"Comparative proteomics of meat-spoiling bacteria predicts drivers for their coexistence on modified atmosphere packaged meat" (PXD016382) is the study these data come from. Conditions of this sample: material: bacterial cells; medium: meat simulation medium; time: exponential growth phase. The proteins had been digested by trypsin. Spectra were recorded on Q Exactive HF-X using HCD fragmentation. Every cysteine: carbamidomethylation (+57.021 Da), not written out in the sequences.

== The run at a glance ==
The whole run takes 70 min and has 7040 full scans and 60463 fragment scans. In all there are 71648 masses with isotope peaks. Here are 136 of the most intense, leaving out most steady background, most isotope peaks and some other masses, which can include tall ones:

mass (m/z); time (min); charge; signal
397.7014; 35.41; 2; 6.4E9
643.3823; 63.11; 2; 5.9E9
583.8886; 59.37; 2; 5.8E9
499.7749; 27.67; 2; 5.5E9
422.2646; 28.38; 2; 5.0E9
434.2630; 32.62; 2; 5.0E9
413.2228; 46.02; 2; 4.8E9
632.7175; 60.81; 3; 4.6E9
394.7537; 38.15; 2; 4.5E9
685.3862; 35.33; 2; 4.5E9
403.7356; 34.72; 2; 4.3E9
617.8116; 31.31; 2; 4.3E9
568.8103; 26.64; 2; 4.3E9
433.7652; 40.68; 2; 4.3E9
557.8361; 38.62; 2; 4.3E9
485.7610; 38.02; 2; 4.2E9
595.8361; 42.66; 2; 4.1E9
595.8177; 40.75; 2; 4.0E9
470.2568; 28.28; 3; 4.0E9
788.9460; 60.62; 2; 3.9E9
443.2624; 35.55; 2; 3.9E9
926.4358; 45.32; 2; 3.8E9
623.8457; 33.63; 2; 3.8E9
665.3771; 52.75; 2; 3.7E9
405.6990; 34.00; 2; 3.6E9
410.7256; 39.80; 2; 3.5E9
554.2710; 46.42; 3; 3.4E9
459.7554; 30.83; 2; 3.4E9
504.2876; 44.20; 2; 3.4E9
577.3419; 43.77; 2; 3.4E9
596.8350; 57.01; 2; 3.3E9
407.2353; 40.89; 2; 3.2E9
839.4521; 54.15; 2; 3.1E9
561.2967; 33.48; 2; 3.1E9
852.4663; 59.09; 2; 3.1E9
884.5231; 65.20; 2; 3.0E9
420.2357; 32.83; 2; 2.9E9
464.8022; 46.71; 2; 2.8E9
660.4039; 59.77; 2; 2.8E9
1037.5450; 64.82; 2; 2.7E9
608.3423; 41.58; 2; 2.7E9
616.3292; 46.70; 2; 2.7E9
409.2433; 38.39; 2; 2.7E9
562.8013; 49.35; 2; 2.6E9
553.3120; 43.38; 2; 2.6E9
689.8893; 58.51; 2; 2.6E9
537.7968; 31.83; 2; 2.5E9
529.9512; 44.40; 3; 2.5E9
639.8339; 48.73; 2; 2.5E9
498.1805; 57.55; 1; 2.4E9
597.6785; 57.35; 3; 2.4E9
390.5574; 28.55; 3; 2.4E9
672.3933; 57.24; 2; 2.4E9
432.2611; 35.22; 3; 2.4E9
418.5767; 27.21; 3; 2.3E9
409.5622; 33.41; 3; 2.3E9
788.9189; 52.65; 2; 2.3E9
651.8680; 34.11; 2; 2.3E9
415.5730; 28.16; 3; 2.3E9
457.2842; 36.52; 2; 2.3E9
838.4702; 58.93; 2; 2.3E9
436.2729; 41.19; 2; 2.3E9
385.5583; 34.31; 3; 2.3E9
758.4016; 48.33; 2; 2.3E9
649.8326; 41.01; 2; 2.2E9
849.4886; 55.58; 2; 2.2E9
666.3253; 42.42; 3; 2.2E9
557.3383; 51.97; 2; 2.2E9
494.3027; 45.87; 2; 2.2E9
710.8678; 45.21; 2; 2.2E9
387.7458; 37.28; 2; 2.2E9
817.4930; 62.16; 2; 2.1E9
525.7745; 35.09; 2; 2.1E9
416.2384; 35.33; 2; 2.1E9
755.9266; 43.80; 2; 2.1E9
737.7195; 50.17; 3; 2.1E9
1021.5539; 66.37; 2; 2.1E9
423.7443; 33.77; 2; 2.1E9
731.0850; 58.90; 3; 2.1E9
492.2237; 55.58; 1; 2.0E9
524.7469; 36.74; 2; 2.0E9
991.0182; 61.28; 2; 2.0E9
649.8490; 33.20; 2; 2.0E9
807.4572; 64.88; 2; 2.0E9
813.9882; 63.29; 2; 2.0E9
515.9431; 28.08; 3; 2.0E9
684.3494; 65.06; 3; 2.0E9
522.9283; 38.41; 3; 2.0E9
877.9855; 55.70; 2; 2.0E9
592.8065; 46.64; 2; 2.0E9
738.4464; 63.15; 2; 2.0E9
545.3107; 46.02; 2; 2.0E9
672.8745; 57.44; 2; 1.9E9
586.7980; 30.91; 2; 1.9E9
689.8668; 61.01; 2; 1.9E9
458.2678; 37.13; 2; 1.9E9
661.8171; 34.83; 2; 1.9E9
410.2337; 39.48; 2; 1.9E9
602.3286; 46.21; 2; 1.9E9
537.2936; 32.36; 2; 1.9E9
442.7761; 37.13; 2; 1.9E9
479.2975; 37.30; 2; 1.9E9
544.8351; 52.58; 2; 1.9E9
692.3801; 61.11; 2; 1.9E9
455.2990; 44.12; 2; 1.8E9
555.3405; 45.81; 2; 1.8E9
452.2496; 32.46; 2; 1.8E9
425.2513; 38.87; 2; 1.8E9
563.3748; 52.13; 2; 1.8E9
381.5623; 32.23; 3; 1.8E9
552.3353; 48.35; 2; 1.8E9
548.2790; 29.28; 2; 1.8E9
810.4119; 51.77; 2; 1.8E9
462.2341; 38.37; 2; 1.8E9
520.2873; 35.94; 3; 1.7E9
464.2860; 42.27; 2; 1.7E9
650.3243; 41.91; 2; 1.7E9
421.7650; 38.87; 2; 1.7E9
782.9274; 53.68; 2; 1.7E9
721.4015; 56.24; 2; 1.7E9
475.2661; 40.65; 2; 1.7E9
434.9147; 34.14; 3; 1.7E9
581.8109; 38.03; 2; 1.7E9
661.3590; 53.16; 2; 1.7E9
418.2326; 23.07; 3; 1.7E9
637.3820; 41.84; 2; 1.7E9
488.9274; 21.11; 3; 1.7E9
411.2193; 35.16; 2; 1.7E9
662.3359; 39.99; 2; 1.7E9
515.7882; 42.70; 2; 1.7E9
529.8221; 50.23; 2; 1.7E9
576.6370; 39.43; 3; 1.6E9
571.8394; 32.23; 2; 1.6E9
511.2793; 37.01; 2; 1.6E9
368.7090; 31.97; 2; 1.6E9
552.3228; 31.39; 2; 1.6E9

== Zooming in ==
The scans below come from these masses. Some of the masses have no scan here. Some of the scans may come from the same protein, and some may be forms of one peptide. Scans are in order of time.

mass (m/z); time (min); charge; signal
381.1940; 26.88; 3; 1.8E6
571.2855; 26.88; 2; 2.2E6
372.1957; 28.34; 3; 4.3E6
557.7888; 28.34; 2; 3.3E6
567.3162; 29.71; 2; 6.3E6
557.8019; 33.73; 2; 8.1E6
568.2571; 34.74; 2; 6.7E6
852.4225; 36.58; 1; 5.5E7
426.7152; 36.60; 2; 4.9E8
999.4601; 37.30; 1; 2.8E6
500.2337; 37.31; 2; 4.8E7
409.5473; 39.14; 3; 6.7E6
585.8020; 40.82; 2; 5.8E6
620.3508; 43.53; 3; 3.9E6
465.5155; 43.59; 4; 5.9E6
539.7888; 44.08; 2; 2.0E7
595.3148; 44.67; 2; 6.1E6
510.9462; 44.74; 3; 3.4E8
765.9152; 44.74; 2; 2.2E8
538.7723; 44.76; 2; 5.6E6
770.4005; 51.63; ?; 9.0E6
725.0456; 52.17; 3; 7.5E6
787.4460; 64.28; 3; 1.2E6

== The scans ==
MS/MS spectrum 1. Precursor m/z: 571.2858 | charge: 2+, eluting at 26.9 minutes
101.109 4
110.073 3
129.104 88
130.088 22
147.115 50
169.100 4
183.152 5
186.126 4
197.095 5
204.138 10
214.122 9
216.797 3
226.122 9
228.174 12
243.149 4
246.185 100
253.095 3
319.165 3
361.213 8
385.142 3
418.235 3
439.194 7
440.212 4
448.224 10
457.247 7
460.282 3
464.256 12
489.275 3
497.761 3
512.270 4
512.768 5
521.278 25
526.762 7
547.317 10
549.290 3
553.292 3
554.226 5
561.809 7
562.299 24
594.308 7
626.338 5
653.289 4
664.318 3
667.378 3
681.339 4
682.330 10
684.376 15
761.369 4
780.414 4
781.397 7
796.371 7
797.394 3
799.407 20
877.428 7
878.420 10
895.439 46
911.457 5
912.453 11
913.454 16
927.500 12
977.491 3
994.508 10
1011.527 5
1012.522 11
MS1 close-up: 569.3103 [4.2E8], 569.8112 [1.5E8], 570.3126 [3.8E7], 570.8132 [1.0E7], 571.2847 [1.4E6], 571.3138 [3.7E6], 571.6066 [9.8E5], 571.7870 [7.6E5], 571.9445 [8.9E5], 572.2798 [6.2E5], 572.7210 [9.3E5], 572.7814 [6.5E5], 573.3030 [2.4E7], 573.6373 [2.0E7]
Top hit: EGDTIHAVDGK
Conf.: 0.99
Not ruled out: n/a
Peak assignments:
147.115 → y1 +K
204.138 → y2 +G
319.165 → y3 +D
418.235 → y4 +V
489.275 → y5 +A
626.338 → y6 +H
1012.522 → y10
129.104 → y1-H2O
130.088 → y1-NH3
186.126 → y2-H2O
361.213 → y7-H2O^2+
994.508 → y10-H2O
497.761 → y10-H2O^2+
385.142 → b4-H2O
101.109 → immonium K
110.073 → immonium H

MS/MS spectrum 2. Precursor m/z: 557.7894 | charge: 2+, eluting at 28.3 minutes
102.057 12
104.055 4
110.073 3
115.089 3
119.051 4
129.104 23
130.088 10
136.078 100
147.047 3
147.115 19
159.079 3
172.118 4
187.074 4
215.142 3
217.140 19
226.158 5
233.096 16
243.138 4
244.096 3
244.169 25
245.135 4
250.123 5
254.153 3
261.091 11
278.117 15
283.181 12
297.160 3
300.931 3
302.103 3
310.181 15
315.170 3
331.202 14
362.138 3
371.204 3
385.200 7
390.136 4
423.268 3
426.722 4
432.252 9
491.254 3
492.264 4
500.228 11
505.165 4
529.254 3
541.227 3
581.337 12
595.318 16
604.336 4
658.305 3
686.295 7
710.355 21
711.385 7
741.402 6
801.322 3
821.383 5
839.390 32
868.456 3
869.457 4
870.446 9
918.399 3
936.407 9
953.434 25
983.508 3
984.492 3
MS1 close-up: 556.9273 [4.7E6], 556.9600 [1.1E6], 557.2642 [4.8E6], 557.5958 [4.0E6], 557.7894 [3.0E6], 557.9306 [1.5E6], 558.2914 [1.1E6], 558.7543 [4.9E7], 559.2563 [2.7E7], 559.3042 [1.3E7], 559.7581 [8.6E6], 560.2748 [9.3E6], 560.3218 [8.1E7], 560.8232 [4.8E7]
Top hit: MIEHLNTEK
Conf.: 0.99
Not ruled out: n/a
Peak assignments:
147.115 → y1 +K
491.254 → y4 +NTE
604.336 → y5 +L
741.402 → y6 +H
371.204 → y6^2+
870.446 → y7 +E
492.264 → y8^2+ +I
245.135 → b2 +MI
129.104 → y1-H2O
130.088 → y1-NH3
426.722 → y7-H2O^2+
217.140 → a2
102.057 → immonium E
104.055 → immonium M
110.073 → immonium H
Probable second peptide in the scan: YNEDYTSPK, charge 2, m/z 558.75; its peaks: y2 244.169, b2 278.117, y3 331.202, y4 432.252, y5 595.318, y7 839.390, y8 953.434

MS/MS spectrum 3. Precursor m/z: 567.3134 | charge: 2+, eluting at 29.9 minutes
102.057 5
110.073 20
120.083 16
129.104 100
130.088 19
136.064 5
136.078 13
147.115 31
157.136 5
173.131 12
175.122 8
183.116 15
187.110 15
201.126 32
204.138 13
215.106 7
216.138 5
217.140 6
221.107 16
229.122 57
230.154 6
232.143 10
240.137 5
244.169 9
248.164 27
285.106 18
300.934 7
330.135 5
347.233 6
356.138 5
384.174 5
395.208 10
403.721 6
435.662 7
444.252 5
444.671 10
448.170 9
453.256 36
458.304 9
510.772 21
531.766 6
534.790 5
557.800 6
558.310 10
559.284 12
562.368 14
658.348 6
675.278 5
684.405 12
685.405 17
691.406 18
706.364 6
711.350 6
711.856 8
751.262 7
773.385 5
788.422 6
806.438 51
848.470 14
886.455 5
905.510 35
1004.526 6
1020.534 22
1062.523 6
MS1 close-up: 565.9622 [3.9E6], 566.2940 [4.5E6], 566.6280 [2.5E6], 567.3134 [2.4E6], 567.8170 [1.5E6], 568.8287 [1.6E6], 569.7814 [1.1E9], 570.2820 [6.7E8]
Top hit: LDVDESKVTK
Conf.: 0.99
Not ruled out: n/a
Peak assignments:
147.115 → y1 +K
248.164 → y2 +T
347.233 → y3 +V
562.368 → y5 +SK
691.406 → y6 +E
806.438 → y7 +D
403.721 → y7^2+
905.510 → y8 +V
453.256 → y8^2+
1020.534 → y9 +D
510.772 → y9^2+
229.122 → b2 +LD
886.455 → b8
129.104 → y1-H2O
130.088 → y1-NH3
230.154 → y2-H2O
458.304 → y4-NH3
788.422 → y7-H2O
395.208 → y7-NH3^2+
444.252 → y8-H2O^2+
201.126 → a2
558.310 → precursor-H2O^2+
187.110 → internal-DV-CO
215.106 → internal-DV
216.138 → internal-SK
330.135 → internal-DVD
102.057 → immonium E

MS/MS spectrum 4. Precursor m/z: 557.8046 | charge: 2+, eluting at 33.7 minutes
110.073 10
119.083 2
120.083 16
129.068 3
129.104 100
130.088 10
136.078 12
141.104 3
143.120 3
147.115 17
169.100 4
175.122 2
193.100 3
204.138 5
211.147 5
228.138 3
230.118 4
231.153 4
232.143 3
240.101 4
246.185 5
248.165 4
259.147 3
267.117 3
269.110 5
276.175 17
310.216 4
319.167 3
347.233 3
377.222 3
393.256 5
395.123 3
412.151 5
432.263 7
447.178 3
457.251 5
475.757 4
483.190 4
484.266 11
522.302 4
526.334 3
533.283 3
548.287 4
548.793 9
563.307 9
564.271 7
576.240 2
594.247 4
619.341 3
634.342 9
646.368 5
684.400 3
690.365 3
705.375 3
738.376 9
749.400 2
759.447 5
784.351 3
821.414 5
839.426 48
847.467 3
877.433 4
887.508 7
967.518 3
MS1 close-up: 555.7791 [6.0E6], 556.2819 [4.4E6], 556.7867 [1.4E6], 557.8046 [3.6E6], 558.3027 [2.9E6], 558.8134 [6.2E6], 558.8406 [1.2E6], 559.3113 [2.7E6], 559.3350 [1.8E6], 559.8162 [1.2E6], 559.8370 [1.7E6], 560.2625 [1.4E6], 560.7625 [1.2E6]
Top hit: FKTSEEFVK
Conf.: 0.90
Not ruled out: n/a
Peak assignments:
147.115 → y1 +K
246.185 → y2 +V
393.256 → y3 +F
522.302 → y4 +E
738.376 → y6 +SE
839.426 → y7 +T
967.518 → y8 +K
484.266 → y8^2+
276.175 → b2 +FK
377.222 → b3 +T
129.104 → y1-H2O
130.088 → y1-NH3
821.414 → y7-H2O
259.147 → b2-NH3
548.793 → precursor-H2O^2+
447.178 → internal-TSEE
120.083 → immonium F

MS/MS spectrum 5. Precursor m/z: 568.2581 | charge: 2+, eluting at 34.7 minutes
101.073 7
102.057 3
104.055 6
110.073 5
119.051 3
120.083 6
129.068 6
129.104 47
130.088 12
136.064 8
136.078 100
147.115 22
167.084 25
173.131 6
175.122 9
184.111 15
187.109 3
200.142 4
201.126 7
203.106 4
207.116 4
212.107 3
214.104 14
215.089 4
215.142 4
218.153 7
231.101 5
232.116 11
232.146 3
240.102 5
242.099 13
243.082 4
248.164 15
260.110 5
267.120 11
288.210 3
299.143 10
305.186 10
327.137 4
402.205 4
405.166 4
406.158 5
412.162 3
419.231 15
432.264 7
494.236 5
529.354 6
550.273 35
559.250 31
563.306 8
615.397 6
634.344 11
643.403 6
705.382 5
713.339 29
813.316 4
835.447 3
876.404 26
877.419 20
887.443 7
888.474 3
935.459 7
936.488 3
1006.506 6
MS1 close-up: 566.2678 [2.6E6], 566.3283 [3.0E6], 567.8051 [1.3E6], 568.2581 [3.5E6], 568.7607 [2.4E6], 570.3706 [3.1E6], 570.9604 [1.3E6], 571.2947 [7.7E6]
Top hit: QMYYMNSAK
Conf.: 0.99
Not ruled out: n/a
Peak assignments:
147.115 → y1 +K
218.153 → y2 +A
305.186 → y3 +S
419.231 → y4 +N
550.273 → y5 +M
713.339 → y6 +Y
876.404 → y7 +Y
260.110 → b2 +QM
129.104 → y1-H2O
130.088 → y1-NH3
201.126 → y2-NH3
402.205 → y4-NH3
242.099 → b2-H2O
243.082 → b2-NH3
405.166 → b3-H2O
813.316 → b6-H2O
101.073 → a1
232.116 → a2
559.250 → precursor-H2O^2+
299.143 → internal-YY-CO
327.137 → internal-YY
104.055 → immonium M
136.078 → immonium Y
Probable second peptide in the scan: KAGGVLDMDTK, charge 2, m/z 567.80; its peaks: b2 200.142, y2 248.164, y4 494.236, b9 887.443, y9 935.459, y10 1006.506

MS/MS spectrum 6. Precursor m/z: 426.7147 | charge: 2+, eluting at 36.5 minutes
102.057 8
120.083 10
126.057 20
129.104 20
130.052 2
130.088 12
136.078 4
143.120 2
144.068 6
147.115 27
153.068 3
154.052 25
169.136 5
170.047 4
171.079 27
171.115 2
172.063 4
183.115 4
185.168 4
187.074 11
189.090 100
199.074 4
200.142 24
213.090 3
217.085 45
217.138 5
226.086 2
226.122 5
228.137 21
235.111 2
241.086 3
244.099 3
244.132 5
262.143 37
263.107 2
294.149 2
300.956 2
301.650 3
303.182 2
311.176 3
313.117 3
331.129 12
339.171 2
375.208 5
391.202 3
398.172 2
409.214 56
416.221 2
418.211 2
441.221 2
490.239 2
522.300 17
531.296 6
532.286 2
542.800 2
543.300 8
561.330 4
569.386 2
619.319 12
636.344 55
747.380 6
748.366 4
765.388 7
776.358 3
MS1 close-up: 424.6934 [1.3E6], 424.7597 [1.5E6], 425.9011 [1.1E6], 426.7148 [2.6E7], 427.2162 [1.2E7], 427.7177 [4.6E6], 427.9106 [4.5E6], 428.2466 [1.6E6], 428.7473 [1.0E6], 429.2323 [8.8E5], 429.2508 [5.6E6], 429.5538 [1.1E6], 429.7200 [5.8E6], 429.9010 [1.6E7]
Top hit: SENIFDK
Conf.: 0.99
Not ruled out: n/a
Peak assignments:
147.115 → y1 +K
262.143 → y2 +D
409.214 → y3 +F
522.300 → y4 +I
636.344 → y5 +N
765.388 → y6 +E
217.085 → b2 +SE
331.129 → b3 +N
129.104 → y1-H2O
130.088 → y1-NH3
244.132 → y2-H2O
391.202 → y3-H2O
619.319 → y5-NH3
747.380 → y6-H2O
748.366 → y6-NH3
199.074 → b2-H2O
313.117 → b3-H2O
189.090 → a2
200.142 → internal-NI-CO
226.086 → internal-EN-H2O
228.137 → internal-NI
235.111 → internal-FD-CO
244.099 → internal-EN
263.107 → internal-FD
375.208 → internal-NIF
490.239 → internal-NIFD
102.057 → immonium E
120.083 → immonium F

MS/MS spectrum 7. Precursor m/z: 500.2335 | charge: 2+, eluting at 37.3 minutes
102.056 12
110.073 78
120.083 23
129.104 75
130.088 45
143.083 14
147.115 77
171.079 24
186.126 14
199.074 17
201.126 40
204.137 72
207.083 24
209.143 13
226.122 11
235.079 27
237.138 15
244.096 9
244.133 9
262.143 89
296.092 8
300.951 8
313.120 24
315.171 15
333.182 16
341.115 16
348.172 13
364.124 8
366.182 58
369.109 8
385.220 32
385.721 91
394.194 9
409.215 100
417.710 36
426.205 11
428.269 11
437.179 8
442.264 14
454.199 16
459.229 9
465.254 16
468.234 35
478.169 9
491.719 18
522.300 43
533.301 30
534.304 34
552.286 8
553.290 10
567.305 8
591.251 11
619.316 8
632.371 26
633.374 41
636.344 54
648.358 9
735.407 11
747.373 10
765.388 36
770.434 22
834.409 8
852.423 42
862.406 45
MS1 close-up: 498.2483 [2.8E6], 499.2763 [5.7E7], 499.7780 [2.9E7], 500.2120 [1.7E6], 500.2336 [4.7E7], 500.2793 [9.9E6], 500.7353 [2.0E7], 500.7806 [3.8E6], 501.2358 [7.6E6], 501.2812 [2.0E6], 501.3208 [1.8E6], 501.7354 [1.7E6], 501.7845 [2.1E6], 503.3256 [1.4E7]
Relative to scan 6, this peptide measures about 147.04 Da heavier. Shared peaks include that scan's y1, y2, y3, y4, y5 and y6. Shifted by that mass: that scan's b2 to 364.124 (b3 here), b3 to 478.169 (b4 here).
Top hit: M(+15.99)SENIFDK
Conf.: 0.99
Not ruled out: n/a
Peak assignments:
147.115 → y1 +K
262.143 → y2 +D
409.215 → y3 +F
522.300 → y4 +I
636.344 → y5 +N
765.388 → y6 +E
852.423 → y7 +S
235.079 → b2 +M(+15.99)S
364.124 → b3 +E
478.169 → b4 +N
591.251 → b5 +I
129.104 → y1-H2O
130.088 → y1-NH3
244.133 → y2-H2O
619.316 → y5-NH3
747.373 → y6-H2O
834.409 → y7-H2O
417.710 → y7-H2O^2+
171.079 → b2-CH4SO
207.083 → a2
468.234 → precursor-CH4SO^2+
491.719 → precursor-NH3^2+
102.056 → immonium E
120.083 → immonium F
Probable second peptide in the scan: DLHVSIEGK, charge 2, m/z 499.28; its peaks: y2 204.137, y3 333.182, b3 366.182, b4 465.254, y5 533.301, b5 552.286, y6 632.371

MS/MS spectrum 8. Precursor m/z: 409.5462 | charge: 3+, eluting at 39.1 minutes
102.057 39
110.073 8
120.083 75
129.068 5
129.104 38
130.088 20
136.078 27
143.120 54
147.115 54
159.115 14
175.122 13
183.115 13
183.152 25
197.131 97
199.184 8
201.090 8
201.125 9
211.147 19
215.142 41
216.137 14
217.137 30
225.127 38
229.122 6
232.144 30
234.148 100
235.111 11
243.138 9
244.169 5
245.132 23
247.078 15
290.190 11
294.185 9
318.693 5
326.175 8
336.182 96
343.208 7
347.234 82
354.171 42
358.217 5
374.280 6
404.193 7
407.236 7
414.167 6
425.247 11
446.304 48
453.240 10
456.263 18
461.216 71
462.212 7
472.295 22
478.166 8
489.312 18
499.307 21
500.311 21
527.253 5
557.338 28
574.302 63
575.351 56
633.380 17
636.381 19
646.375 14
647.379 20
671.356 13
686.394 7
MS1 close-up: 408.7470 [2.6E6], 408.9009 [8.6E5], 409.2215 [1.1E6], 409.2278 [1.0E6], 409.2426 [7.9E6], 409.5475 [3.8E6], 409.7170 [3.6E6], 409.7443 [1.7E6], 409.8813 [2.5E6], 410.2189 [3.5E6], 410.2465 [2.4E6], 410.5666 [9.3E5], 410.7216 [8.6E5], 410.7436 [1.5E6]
Relative to scan 7, the neutral mass is about 227.16 Da heavier. Shared peaks include that scan's b4 and y1. Moved by the same mass: that scan's y2 to 489.312 (y4 here), y3 to 636.381 (y5 here).
Top hit: M(+15.99)SENIFDKVK
Conf.: 0.90
Not ruled out: n/a
Peak assignments:
147.115 → y1 +K
374.280 → y3 +KV
489.312 → y4 +D
636.381 → y5 +F
318.693 → y5^2+
478.166 → b4
129.104 → y1-H2O
130.088 → y1-NH3
414.167 → b4-CH4SO
527.253 → b5-CH4SO
102.057 → immonium E
120.083 → immonium F

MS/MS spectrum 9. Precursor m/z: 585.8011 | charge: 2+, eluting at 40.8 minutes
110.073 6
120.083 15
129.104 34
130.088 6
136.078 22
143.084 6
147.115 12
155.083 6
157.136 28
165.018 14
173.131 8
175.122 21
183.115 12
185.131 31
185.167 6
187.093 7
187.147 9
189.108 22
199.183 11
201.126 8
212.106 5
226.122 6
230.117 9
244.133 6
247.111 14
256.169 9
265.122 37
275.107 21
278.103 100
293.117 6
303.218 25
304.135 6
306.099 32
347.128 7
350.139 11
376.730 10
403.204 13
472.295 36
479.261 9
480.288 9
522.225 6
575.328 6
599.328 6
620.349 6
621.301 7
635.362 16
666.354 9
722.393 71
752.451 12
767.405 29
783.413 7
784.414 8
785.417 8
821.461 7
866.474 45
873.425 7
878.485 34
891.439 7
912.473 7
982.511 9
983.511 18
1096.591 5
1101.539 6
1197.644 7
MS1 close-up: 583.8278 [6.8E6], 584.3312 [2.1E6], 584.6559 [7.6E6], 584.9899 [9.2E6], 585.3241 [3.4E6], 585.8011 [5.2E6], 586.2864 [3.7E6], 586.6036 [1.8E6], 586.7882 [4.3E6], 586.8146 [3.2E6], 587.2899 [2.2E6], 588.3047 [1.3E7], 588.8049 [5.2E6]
Top hit: EYGVSYPTVR
Conf.: 0.99
Not ruled out: n/a
Peak assignments:
175.122 → y1 +R
472.295 → y4 +PTV
635.362 → y5 +Y
722.393 → y6 +S
821.461 → y7 +V
878.485 → y8 +G
293.117 → b2 +EY
350.139 → b3 +G
275.107 → b2-H2O
265.122 → a2
226.122 → internal-GVS-H2O
244.133 → internal-GVS
136.078 → immonium Y

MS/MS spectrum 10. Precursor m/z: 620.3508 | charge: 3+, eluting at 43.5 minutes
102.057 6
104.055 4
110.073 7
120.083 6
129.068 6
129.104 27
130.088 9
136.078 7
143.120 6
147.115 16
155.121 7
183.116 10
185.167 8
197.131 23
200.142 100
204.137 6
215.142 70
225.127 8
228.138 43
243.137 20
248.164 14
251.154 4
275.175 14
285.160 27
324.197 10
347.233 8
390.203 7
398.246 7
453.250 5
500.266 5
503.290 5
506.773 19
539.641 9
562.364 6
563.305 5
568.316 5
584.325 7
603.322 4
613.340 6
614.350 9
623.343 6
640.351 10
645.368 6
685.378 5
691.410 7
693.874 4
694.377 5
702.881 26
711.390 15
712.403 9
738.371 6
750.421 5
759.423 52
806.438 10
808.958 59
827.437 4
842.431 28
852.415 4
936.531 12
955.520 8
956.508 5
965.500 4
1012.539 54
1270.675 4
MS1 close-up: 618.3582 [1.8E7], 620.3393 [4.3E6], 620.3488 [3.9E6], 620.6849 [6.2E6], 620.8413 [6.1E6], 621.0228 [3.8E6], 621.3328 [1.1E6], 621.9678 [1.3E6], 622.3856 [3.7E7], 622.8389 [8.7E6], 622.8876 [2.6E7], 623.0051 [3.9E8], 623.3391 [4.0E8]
Relative to scan 3, the neutral mass is about 725.42 Da heavier. The peaks in common include scan 3's y1, y2, y3, y5, y6 and y7.
Top hit: EIVIDRLDVDESKVTK
Conf.: 0.99
Not ruled out: n/a
Peak assignments:
147.115 → y1 +K
248.164 → y2 +T
347.233 → y3 +V
562.364 → y5 +SK
691.410 → y6 +E
806.438 → y7 +D
645.368 → y11^2+
702.881 → y12^2+ +D
759.423 → y13^2+ +I
808.958 → y14^2+ +V
539.641 → y14^3+
243.137 → b2 +EI
129.104 → y1-H2O
130.088 → y1-NH3
693.874 → y12-H2O^2+
750.421 → y13-H2O^2+
225.127 → b2-H2O
324.197 → b3-H2O
936.531 → b8-H2O
102.057 → a1
215.142 → a2
614.350 → precursor-H2O^3+
694.377 → y12-H2O^2+ 13C
Probable second peptide in the scan: NIGIMAHIDAGK, charge 2, m/z 620.34; its peaks: y2 204.137, b2 228.138, y3 275.175, b3 285.160, y4 390.203, b4 398.246, y5 503.290, y6 640.351, y7 711.390, y8 842.431, y9 955.520, b9 965.500, y10 1012.539

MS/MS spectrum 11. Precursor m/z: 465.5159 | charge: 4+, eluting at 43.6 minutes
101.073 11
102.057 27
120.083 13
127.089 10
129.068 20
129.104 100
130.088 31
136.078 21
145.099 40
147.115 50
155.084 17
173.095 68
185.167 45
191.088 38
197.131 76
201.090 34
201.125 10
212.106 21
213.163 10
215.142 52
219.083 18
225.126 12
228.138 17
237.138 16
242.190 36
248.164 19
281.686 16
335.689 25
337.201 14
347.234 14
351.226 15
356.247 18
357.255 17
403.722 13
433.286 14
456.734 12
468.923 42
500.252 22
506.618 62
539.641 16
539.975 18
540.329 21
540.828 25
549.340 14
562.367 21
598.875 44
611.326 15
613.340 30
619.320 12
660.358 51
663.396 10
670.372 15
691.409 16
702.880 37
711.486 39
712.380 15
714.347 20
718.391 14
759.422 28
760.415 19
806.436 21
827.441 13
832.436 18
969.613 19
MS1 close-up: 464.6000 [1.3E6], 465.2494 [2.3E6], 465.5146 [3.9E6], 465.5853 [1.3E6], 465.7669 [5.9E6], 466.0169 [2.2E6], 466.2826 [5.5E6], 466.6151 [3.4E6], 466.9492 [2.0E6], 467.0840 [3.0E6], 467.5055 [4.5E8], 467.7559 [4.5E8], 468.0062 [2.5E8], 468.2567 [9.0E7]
Same neutral mass as scan 10, at another charge and at about the same time. Shared peaks include scan 10's y2, y3, y5, y6, y7, y12^2+, y13^2+ and y14^3+.
Top hit: EIVIDRLDVDESKVTK
Conf.: 0.99
Not ruled out: n/a
Peak assignments:
147.115 → y1 +K
248.164 → y2 +T
347.234 → y3 +V
562.367 → y5 +SK
281.686 → y5^2+
691.409 → y6 +E
806.436 → y7 +D
403.722 → y7^2+
702.880 → y12^2+
468.923 → y12^3+
759.422 → y13^2+ +I
506.618 → y13^3+
539.641 → y14^3+ +V
129.104 → y1-H2O
130.088 → y1-NH3
337.201 → y6-H2O^2+
225.126 → b2-H2O
102.057 → a1
215.142 → a2
500.252 → internal-DRLD
539.975 → y14^3+ 13C

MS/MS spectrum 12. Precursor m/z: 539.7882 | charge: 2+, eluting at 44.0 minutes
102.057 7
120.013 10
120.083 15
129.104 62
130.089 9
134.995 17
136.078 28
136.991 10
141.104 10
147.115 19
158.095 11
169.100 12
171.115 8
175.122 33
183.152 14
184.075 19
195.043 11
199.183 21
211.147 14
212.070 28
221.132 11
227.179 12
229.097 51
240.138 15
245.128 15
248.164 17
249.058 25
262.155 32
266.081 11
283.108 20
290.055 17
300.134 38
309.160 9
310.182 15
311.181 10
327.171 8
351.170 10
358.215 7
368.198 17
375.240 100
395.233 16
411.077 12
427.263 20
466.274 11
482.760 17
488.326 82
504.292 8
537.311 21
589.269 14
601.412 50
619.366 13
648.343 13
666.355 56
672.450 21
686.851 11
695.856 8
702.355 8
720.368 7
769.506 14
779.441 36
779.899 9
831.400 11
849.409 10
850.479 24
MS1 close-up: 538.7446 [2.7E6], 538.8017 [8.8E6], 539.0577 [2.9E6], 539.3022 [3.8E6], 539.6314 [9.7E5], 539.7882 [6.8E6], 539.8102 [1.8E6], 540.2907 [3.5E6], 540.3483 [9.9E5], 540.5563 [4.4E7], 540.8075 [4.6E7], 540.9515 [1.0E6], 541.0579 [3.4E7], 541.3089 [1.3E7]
Top hit: NNAIEAAFTK
Conf.: 0.99
Not ruled out: n/a
Peak assignments:
147.115 → y1 +K
248.164 → y2 +T
395.233 → y3 +F
466.274 → y4 +A
537.311 → y5 +A
666.355 → y6 +E
779.441 → y7 +I
850.479 → y8 +A
482.760 → y9^2+ +N
229.097 → b2 +NN
300.134 → b3 +A
129.104 → y1-H2O
130.089 → y1-NH3
648.343 → y6-H2O
212.070 → b2-NH3
283.108 → b3-NH3
102.057 → immonium E
120.083 → immonium F
Probable second peptide in the scan: EGYKELEKPTQSPALILSR, charge 4, m/z 540.56; its peaks: y1 175.122, y2 262.155, y3 375.240, y4 488.326, y5 601.412, y6 672.450, b6 720.368, y7 769.506, b7 849.409

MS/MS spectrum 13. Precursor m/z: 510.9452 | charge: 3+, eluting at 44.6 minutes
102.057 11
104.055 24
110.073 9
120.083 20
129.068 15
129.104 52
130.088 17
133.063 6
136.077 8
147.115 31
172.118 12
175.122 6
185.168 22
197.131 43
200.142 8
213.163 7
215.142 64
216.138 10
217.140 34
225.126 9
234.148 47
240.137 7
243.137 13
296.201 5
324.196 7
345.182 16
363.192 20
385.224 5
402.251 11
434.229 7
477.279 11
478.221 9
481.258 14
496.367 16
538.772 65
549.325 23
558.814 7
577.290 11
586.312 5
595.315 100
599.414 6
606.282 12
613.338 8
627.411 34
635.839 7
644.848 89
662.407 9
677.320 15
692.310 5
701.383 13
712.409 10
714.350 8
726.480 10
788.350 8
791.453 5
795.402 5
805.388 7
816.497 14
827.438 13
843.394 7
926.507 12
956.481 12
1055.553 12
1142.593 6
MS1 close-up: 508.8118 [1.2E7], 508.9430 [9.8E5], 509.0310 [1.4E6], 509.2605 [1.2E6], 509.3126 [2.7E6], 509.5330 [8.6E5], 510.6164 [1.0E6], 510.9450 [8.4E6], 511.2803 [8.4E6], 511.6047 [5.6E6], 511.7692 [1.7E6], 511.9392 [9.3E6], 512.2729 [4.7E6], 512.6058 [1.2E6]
Compared with scan 10, the neutral mass is about 328.22 Da lighter. Shared peaks include that scan's b2 and y1. Shifted by that mass, divided by the ion's charge: that scan's y5 to 234.148 (y2 here), y6 to 363.192 (y3 here), y7 to 478.221 (y4 here), y11^2+ to 481.258 (y8^2+ here), y12^2+ to 538.772 (y9^2+ here).
Top hit: EIVIDRLDVDESK
Conf.: 0.99
Not ruled out: n/a
Peak assignments:
147.115 → y1 +K
234.148 → y2 +S
363.192 → y3 +E
478.221 → y4 +D
577.290 → y5 +V
481.258 → y8^2+ +RLD
538.772 → y9^2+ +D
595.315 → y10^2+ +I
644.848 → y11^2+ +V
243.137 → b2 +EI
129.104 → y1-H2O
130.088 → y1-NH3
216.138 → y2-H2O
345.182 → y3-H2O
586.312 → y10-H2O^2+
635.839 → y11-H2O^2+
225.126 → b2-H2O
324.196 → b3-H2O
102.057 → a1
215.142 → a2
185.168 → internal-IV-CO
213.163 → internal-IV
385.224 → internal-IDR

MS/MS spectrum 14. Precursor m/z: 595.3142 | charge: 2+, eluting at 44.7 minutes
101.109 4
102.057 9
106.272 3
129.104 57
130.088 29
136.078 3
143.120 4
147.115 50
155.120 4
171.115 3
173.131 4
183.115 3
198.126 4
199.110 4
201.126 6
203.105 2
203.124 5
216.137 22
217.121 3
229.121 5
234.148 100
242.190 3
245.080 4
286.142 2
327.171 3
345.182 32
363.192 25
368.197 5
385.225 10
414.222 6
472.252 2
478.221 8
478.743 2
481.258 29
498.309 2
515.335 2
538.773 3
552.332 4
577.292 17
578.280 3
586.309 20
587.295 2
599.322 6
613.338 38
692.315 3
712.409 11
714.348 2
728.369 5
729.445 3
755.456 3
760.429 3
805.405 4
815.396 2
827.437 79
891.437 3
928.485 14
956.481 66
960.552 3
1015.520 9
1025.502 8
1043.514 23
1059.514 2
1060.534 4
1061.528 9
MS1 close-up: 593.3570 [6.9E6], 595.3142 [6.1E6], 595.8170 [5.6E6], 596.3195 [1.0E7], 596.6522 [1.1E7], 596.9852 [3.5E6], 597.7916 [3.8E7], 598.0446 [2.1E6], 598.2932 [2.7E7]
Against scan 13, the neutral mass is about 341.20 Da lighter. Recurring here: scan 13's y1, y2, y3, y4, y5, y8^2+ and y9^2+.
Top hit: IDRLDVDESK
Conf.: 0.99
Not ruled out: n/a
Peak assignments:
147.115 → y1 +K
234.148 → y2 +S
363.192 → y3 +E
478.221 → y4 +D
577.292 → y5 +V
692.315 → y6 +D
805.405 → y7 +L
481.258 → y8^2+ +R
538.773 → y9^2+ +D
229.121 → b2 +ID
385.225 → b3 +R
498.309 → b4 +L
613.338 → b5 +D
712.409 → b6 +V
827.437 → b7 +D
414.222 → b7^2+
956.481 → b8 +E
478.743 → b8^2+
1043.514 → b9 +S
129.104 → y1-H2O
130.088 → y1-NH3
216.137 → y2-H2O
217.121 → y2-NH3
345.182 → y3-H2O
472.252 → y8-H2O^2+
1059.514 → y9-NH3
368.197 → b3-NH3
1025.502 → b9-H2O
201.126 → a2
928.485 → a8
1015.520 → a9
586.309 → precursor-H2O^2+
245.080 → internal-DE
101.109 → immonium K
102.057 → immonium E

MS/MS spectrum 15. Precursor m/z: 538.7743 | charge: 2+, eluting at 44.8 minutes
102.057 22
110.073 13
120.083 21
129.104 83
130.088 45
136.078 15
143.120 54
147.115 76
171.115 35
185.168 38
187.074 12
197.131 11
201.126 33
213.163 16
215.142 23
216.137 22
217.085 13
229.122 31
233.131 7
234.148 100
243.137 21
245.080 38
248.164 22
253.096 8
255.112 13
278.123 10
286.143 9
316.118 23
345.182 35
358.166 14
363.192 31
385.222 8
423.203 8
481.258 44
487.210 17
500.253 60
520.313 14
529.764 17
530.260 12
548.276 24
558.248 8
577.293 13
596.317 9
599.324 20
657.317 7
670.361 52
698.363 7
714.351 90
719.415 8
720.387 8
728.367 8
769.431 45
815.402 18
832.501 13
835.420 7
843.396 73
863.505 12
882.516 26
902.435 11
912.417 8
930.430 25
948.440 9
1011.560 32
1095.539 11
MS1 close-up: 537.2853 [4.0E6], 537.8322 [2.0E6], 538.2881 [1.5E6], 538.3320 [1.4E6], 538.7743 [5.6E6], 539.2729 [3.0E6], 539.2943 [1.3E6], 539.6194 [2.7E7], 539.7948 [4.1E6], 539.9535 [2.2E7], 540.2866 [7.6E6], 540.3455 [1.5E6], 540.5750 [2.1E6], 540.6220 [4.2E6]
Relative to scan 14, this peptide measures about 113.08 Da lighter. The peaks in common include scan 14's y1, y2, y3, y5 and y8^2+. Shifted by that mass: that scan's b4 to 385.222 (b3 here), b5 to 500.253 (b4 here), b6 to 599.324 (b5 here), b7 to 714.351 (b6 here), b8 to 843.396 (b7 here).
Top hit: DRLDVDESK
Conf.: 0.99
Not ruled out: n/a
Peak assignments:
147.115 → y1 +K
234.148 → y2 +S
363.192 → y3 +E
577.293 → y5 +VD
481.258 → y8^2+ +RLD
385.222 → b3 +DRL
500.253 → b4 +D
599.324 → b5 +V
714.351 → b6 +D
843.396 → b7 +E
930.430 → b8 +S
129.104 → y1-H2O
130.088 → y1-NH3
216.137 → y2-H2O
345.182 → y3-H2O
255.112 → b2-NH3
912.417 → b8-H2O
815.402 → a7
902.435 → a8
529.764 → precursor-H2O^2+
530.260 → precursor-NH3^2+
201.126 → internal-LD-CO
217.085 → internal-ES
229.122 → internal-LD
245.080 → internal-DE
102.057 → immonium E

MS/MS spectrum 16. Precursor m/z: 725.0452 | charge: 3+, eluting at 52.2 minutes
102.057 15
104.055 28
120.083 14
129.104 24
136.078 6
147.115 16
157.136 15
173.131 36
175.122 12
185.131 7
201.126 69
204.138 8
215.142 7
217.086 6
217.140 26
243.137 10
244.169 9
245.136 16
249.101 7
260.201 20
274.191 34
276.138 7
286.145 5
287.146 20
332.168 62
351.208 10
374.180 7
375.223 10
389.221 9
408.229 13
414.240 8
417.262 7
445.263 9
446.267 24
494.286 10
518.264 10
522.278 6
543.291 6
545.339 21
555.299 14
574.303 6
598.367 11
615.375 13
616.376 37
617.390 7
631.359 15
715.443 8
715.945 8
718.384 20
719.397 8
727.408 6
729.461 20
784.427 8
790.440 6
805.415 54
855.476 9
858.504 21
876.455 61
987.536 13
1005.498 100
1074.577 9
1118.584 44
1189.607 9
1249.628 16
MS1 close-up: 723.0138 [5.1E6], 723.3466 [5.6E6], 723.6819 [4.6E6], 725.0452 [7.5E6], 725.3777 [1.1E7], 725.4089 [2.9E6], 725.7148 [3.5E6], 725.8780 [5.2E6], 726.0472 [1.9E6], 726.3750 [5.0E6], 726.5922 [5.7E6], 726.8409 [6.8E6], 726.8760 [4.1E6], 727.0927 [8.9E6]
Top hit: AIKDAVEGAEDSEELAVADLK
Conf.: 0.99
Not ruled out: n/a
Peak assignments:
147.115 → y1 +K
260.201 → y2 +L
375.223 → y3 +D
446.267 → y4 +A
545.339 → y5 +V
616.376 → y6 +A
729.461 → y7 +L
858.504 → y8 +E
987.536 → y9 +E
494.286 → y9^2+
1074.577 → y10 +S
1189.607 → y11 +D
185.131 → b2 +AI
598.367 → b6
727.408 → b7 +E
784.427 → b8 +G
855.476 → b9 +A
129.104 → y1-H2O
1005.498 → b20-NH3^2+
157.136 → a2
286.145 → internal-DAV
414.240 → internal-KDAV
102.057 → immonium E
Probable second peptide in the scan: SLMIEASSIEDVR, charge 2, m/z 725.38; its peaks: y1 175.122, b2 201.126, y2 274.191, b3 332.168, y3 389.221, y4 518.264, y6 718.384, y7 805.415, y8 876.455, y10 1118.584, y11 1249.628

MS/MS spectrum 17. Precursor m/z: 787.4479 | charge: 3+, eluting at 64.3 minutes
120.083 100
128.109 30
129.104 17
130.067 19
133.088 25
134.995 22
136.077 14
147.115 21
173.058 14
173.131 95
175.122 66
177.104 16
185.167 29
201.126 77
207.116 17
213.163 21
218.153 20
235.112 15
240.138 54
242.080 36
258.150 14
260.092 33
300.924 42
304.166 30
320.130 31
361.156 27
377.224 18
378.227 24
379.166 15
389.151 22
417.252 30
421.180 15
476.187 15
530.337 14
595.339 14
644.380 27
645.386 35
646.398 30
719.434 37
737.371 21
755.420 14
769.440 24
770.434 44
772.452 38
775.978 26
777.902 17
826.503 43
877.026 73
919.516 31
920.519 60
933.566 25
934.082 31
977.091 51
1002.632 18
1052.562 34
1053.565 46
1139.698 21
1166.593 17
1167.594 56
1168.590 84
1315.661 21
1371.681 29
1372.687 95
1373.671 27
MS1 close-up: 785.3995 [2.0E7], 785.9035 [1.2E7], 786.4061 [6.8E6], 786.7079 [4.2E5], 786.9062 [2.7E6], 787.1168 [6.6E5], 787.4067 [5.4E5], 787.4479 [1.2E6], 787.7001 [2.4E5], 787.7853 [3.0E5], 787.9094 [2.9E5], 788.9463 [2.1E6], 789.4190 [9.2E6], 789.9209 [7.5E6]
Top hit: N(+0.98)GSFSLTTIGLQHATALTLTIAK with an M+1 precursor
Conf.: 0.90
Not ruled out: n/a
Peak assignments:
147.115 → y1 +K
218.153 → y2 +A
1002.632 → y10
1139.698 → y11 +H
719.434 → y14^2+ +GLQ
775.978 → y15^2+ +I
826.503 → y16^2+ +T
877.026 → y17^2+ +T
933.566 → y18^2+ +L
977.091 → y19^2+ +S
173.058 → b2 +N(+0.98)G
260.092 → b3 +S
129.104 → y1-H2O
201.126 → y2-NH3
242.080 → b3-H2O
389.151 → b4-H2O
476.187 → b5-H2O
379.166 → internal-GSFS
120.083 → immonium F

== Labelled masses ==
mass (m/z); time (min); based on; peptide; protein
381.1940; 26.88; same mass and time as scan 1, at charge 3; EGDTIHAVDGK; endopeptidase La (A0A1D2LHV6)
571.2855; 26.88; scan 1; EGDTIHAVDGK; endopeptidase La (A0A1D2LHV6)
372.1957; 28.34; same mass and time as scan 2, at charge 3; MIEHLNTEK; murQ
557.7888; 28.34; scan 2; MIEHLNTEK; murQ
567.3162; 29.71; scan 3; LDVDESKVTK; acpA
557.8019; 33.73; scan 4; FKTSEEFVK; endopeptidase La (A0A1D2LHV6)
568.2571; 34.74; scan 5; QMYYMNSAK; endopeptidase La (A0A1D2LHV6)
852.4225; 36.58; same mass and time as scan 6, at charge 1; SENIFDK; acpA
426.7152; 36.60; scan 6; SENIFDK; acpA
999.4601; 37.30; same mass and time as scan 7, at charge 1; M(+15.99)SENIFDK; acpA
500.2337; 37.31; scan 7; M(+15.99)SENIFDK; acpA
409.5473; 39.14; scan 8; M(+15.99)SENIFDKVK; acpA
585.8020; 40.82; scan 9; EYGVSYPTVR; DUF2089 domain-containing protein (A0A1D2KSX0)
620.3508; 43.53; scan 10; EIVIDRLDVDESKVTK; acpA
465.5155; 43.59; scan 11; EIVIDRLDVDESKVTK; acpA
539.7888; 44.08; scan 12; NNAIEAAFTK; endopeptidase La (A0A1D2LHV6)
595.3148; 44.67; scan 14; IDRLDVDESK; acpA
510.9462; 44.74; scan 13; EIVIDRLDVDESK; acpA
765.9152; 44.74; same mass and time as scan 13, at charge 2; EIVIDRLDVDESK; acpA
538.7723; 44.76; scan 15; DRLDVDESK; acpA
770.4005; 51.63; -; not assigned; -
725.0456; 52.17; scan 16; AIKDAVEGAEDSEELAVADLK; murQ
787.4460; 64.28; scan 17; N(+0.98)GSFSLTTIGLQHATALTLTIAK with an M+1 precursor; endopeptidase La (A0A1D2LHV6)

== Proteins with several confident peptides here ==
- Scans 1, 4, 5, 12 and 17: 5 peptides of endopeptidase La (BTBSAS_30090, A0A1D2LHV6). These scans cover residues 52-74, 101-119, 148-158 and 160-168 of its 352 residues.
- Scans 2 and 16: 2 peptides of N-acetylmuramic acid 6-phosphate etherase (murQ, A0A1D2KD16). These scans cover residues 1-9 and 104-124 of its 297 residues.
- Scans 3, 6, 7, 8, 10, 11, 13, 14 and 15: 8 peptides of Acyl carrier protein (acpA, A0A1D2KVW7). These scans cover residues 1-26 of its 78 residues.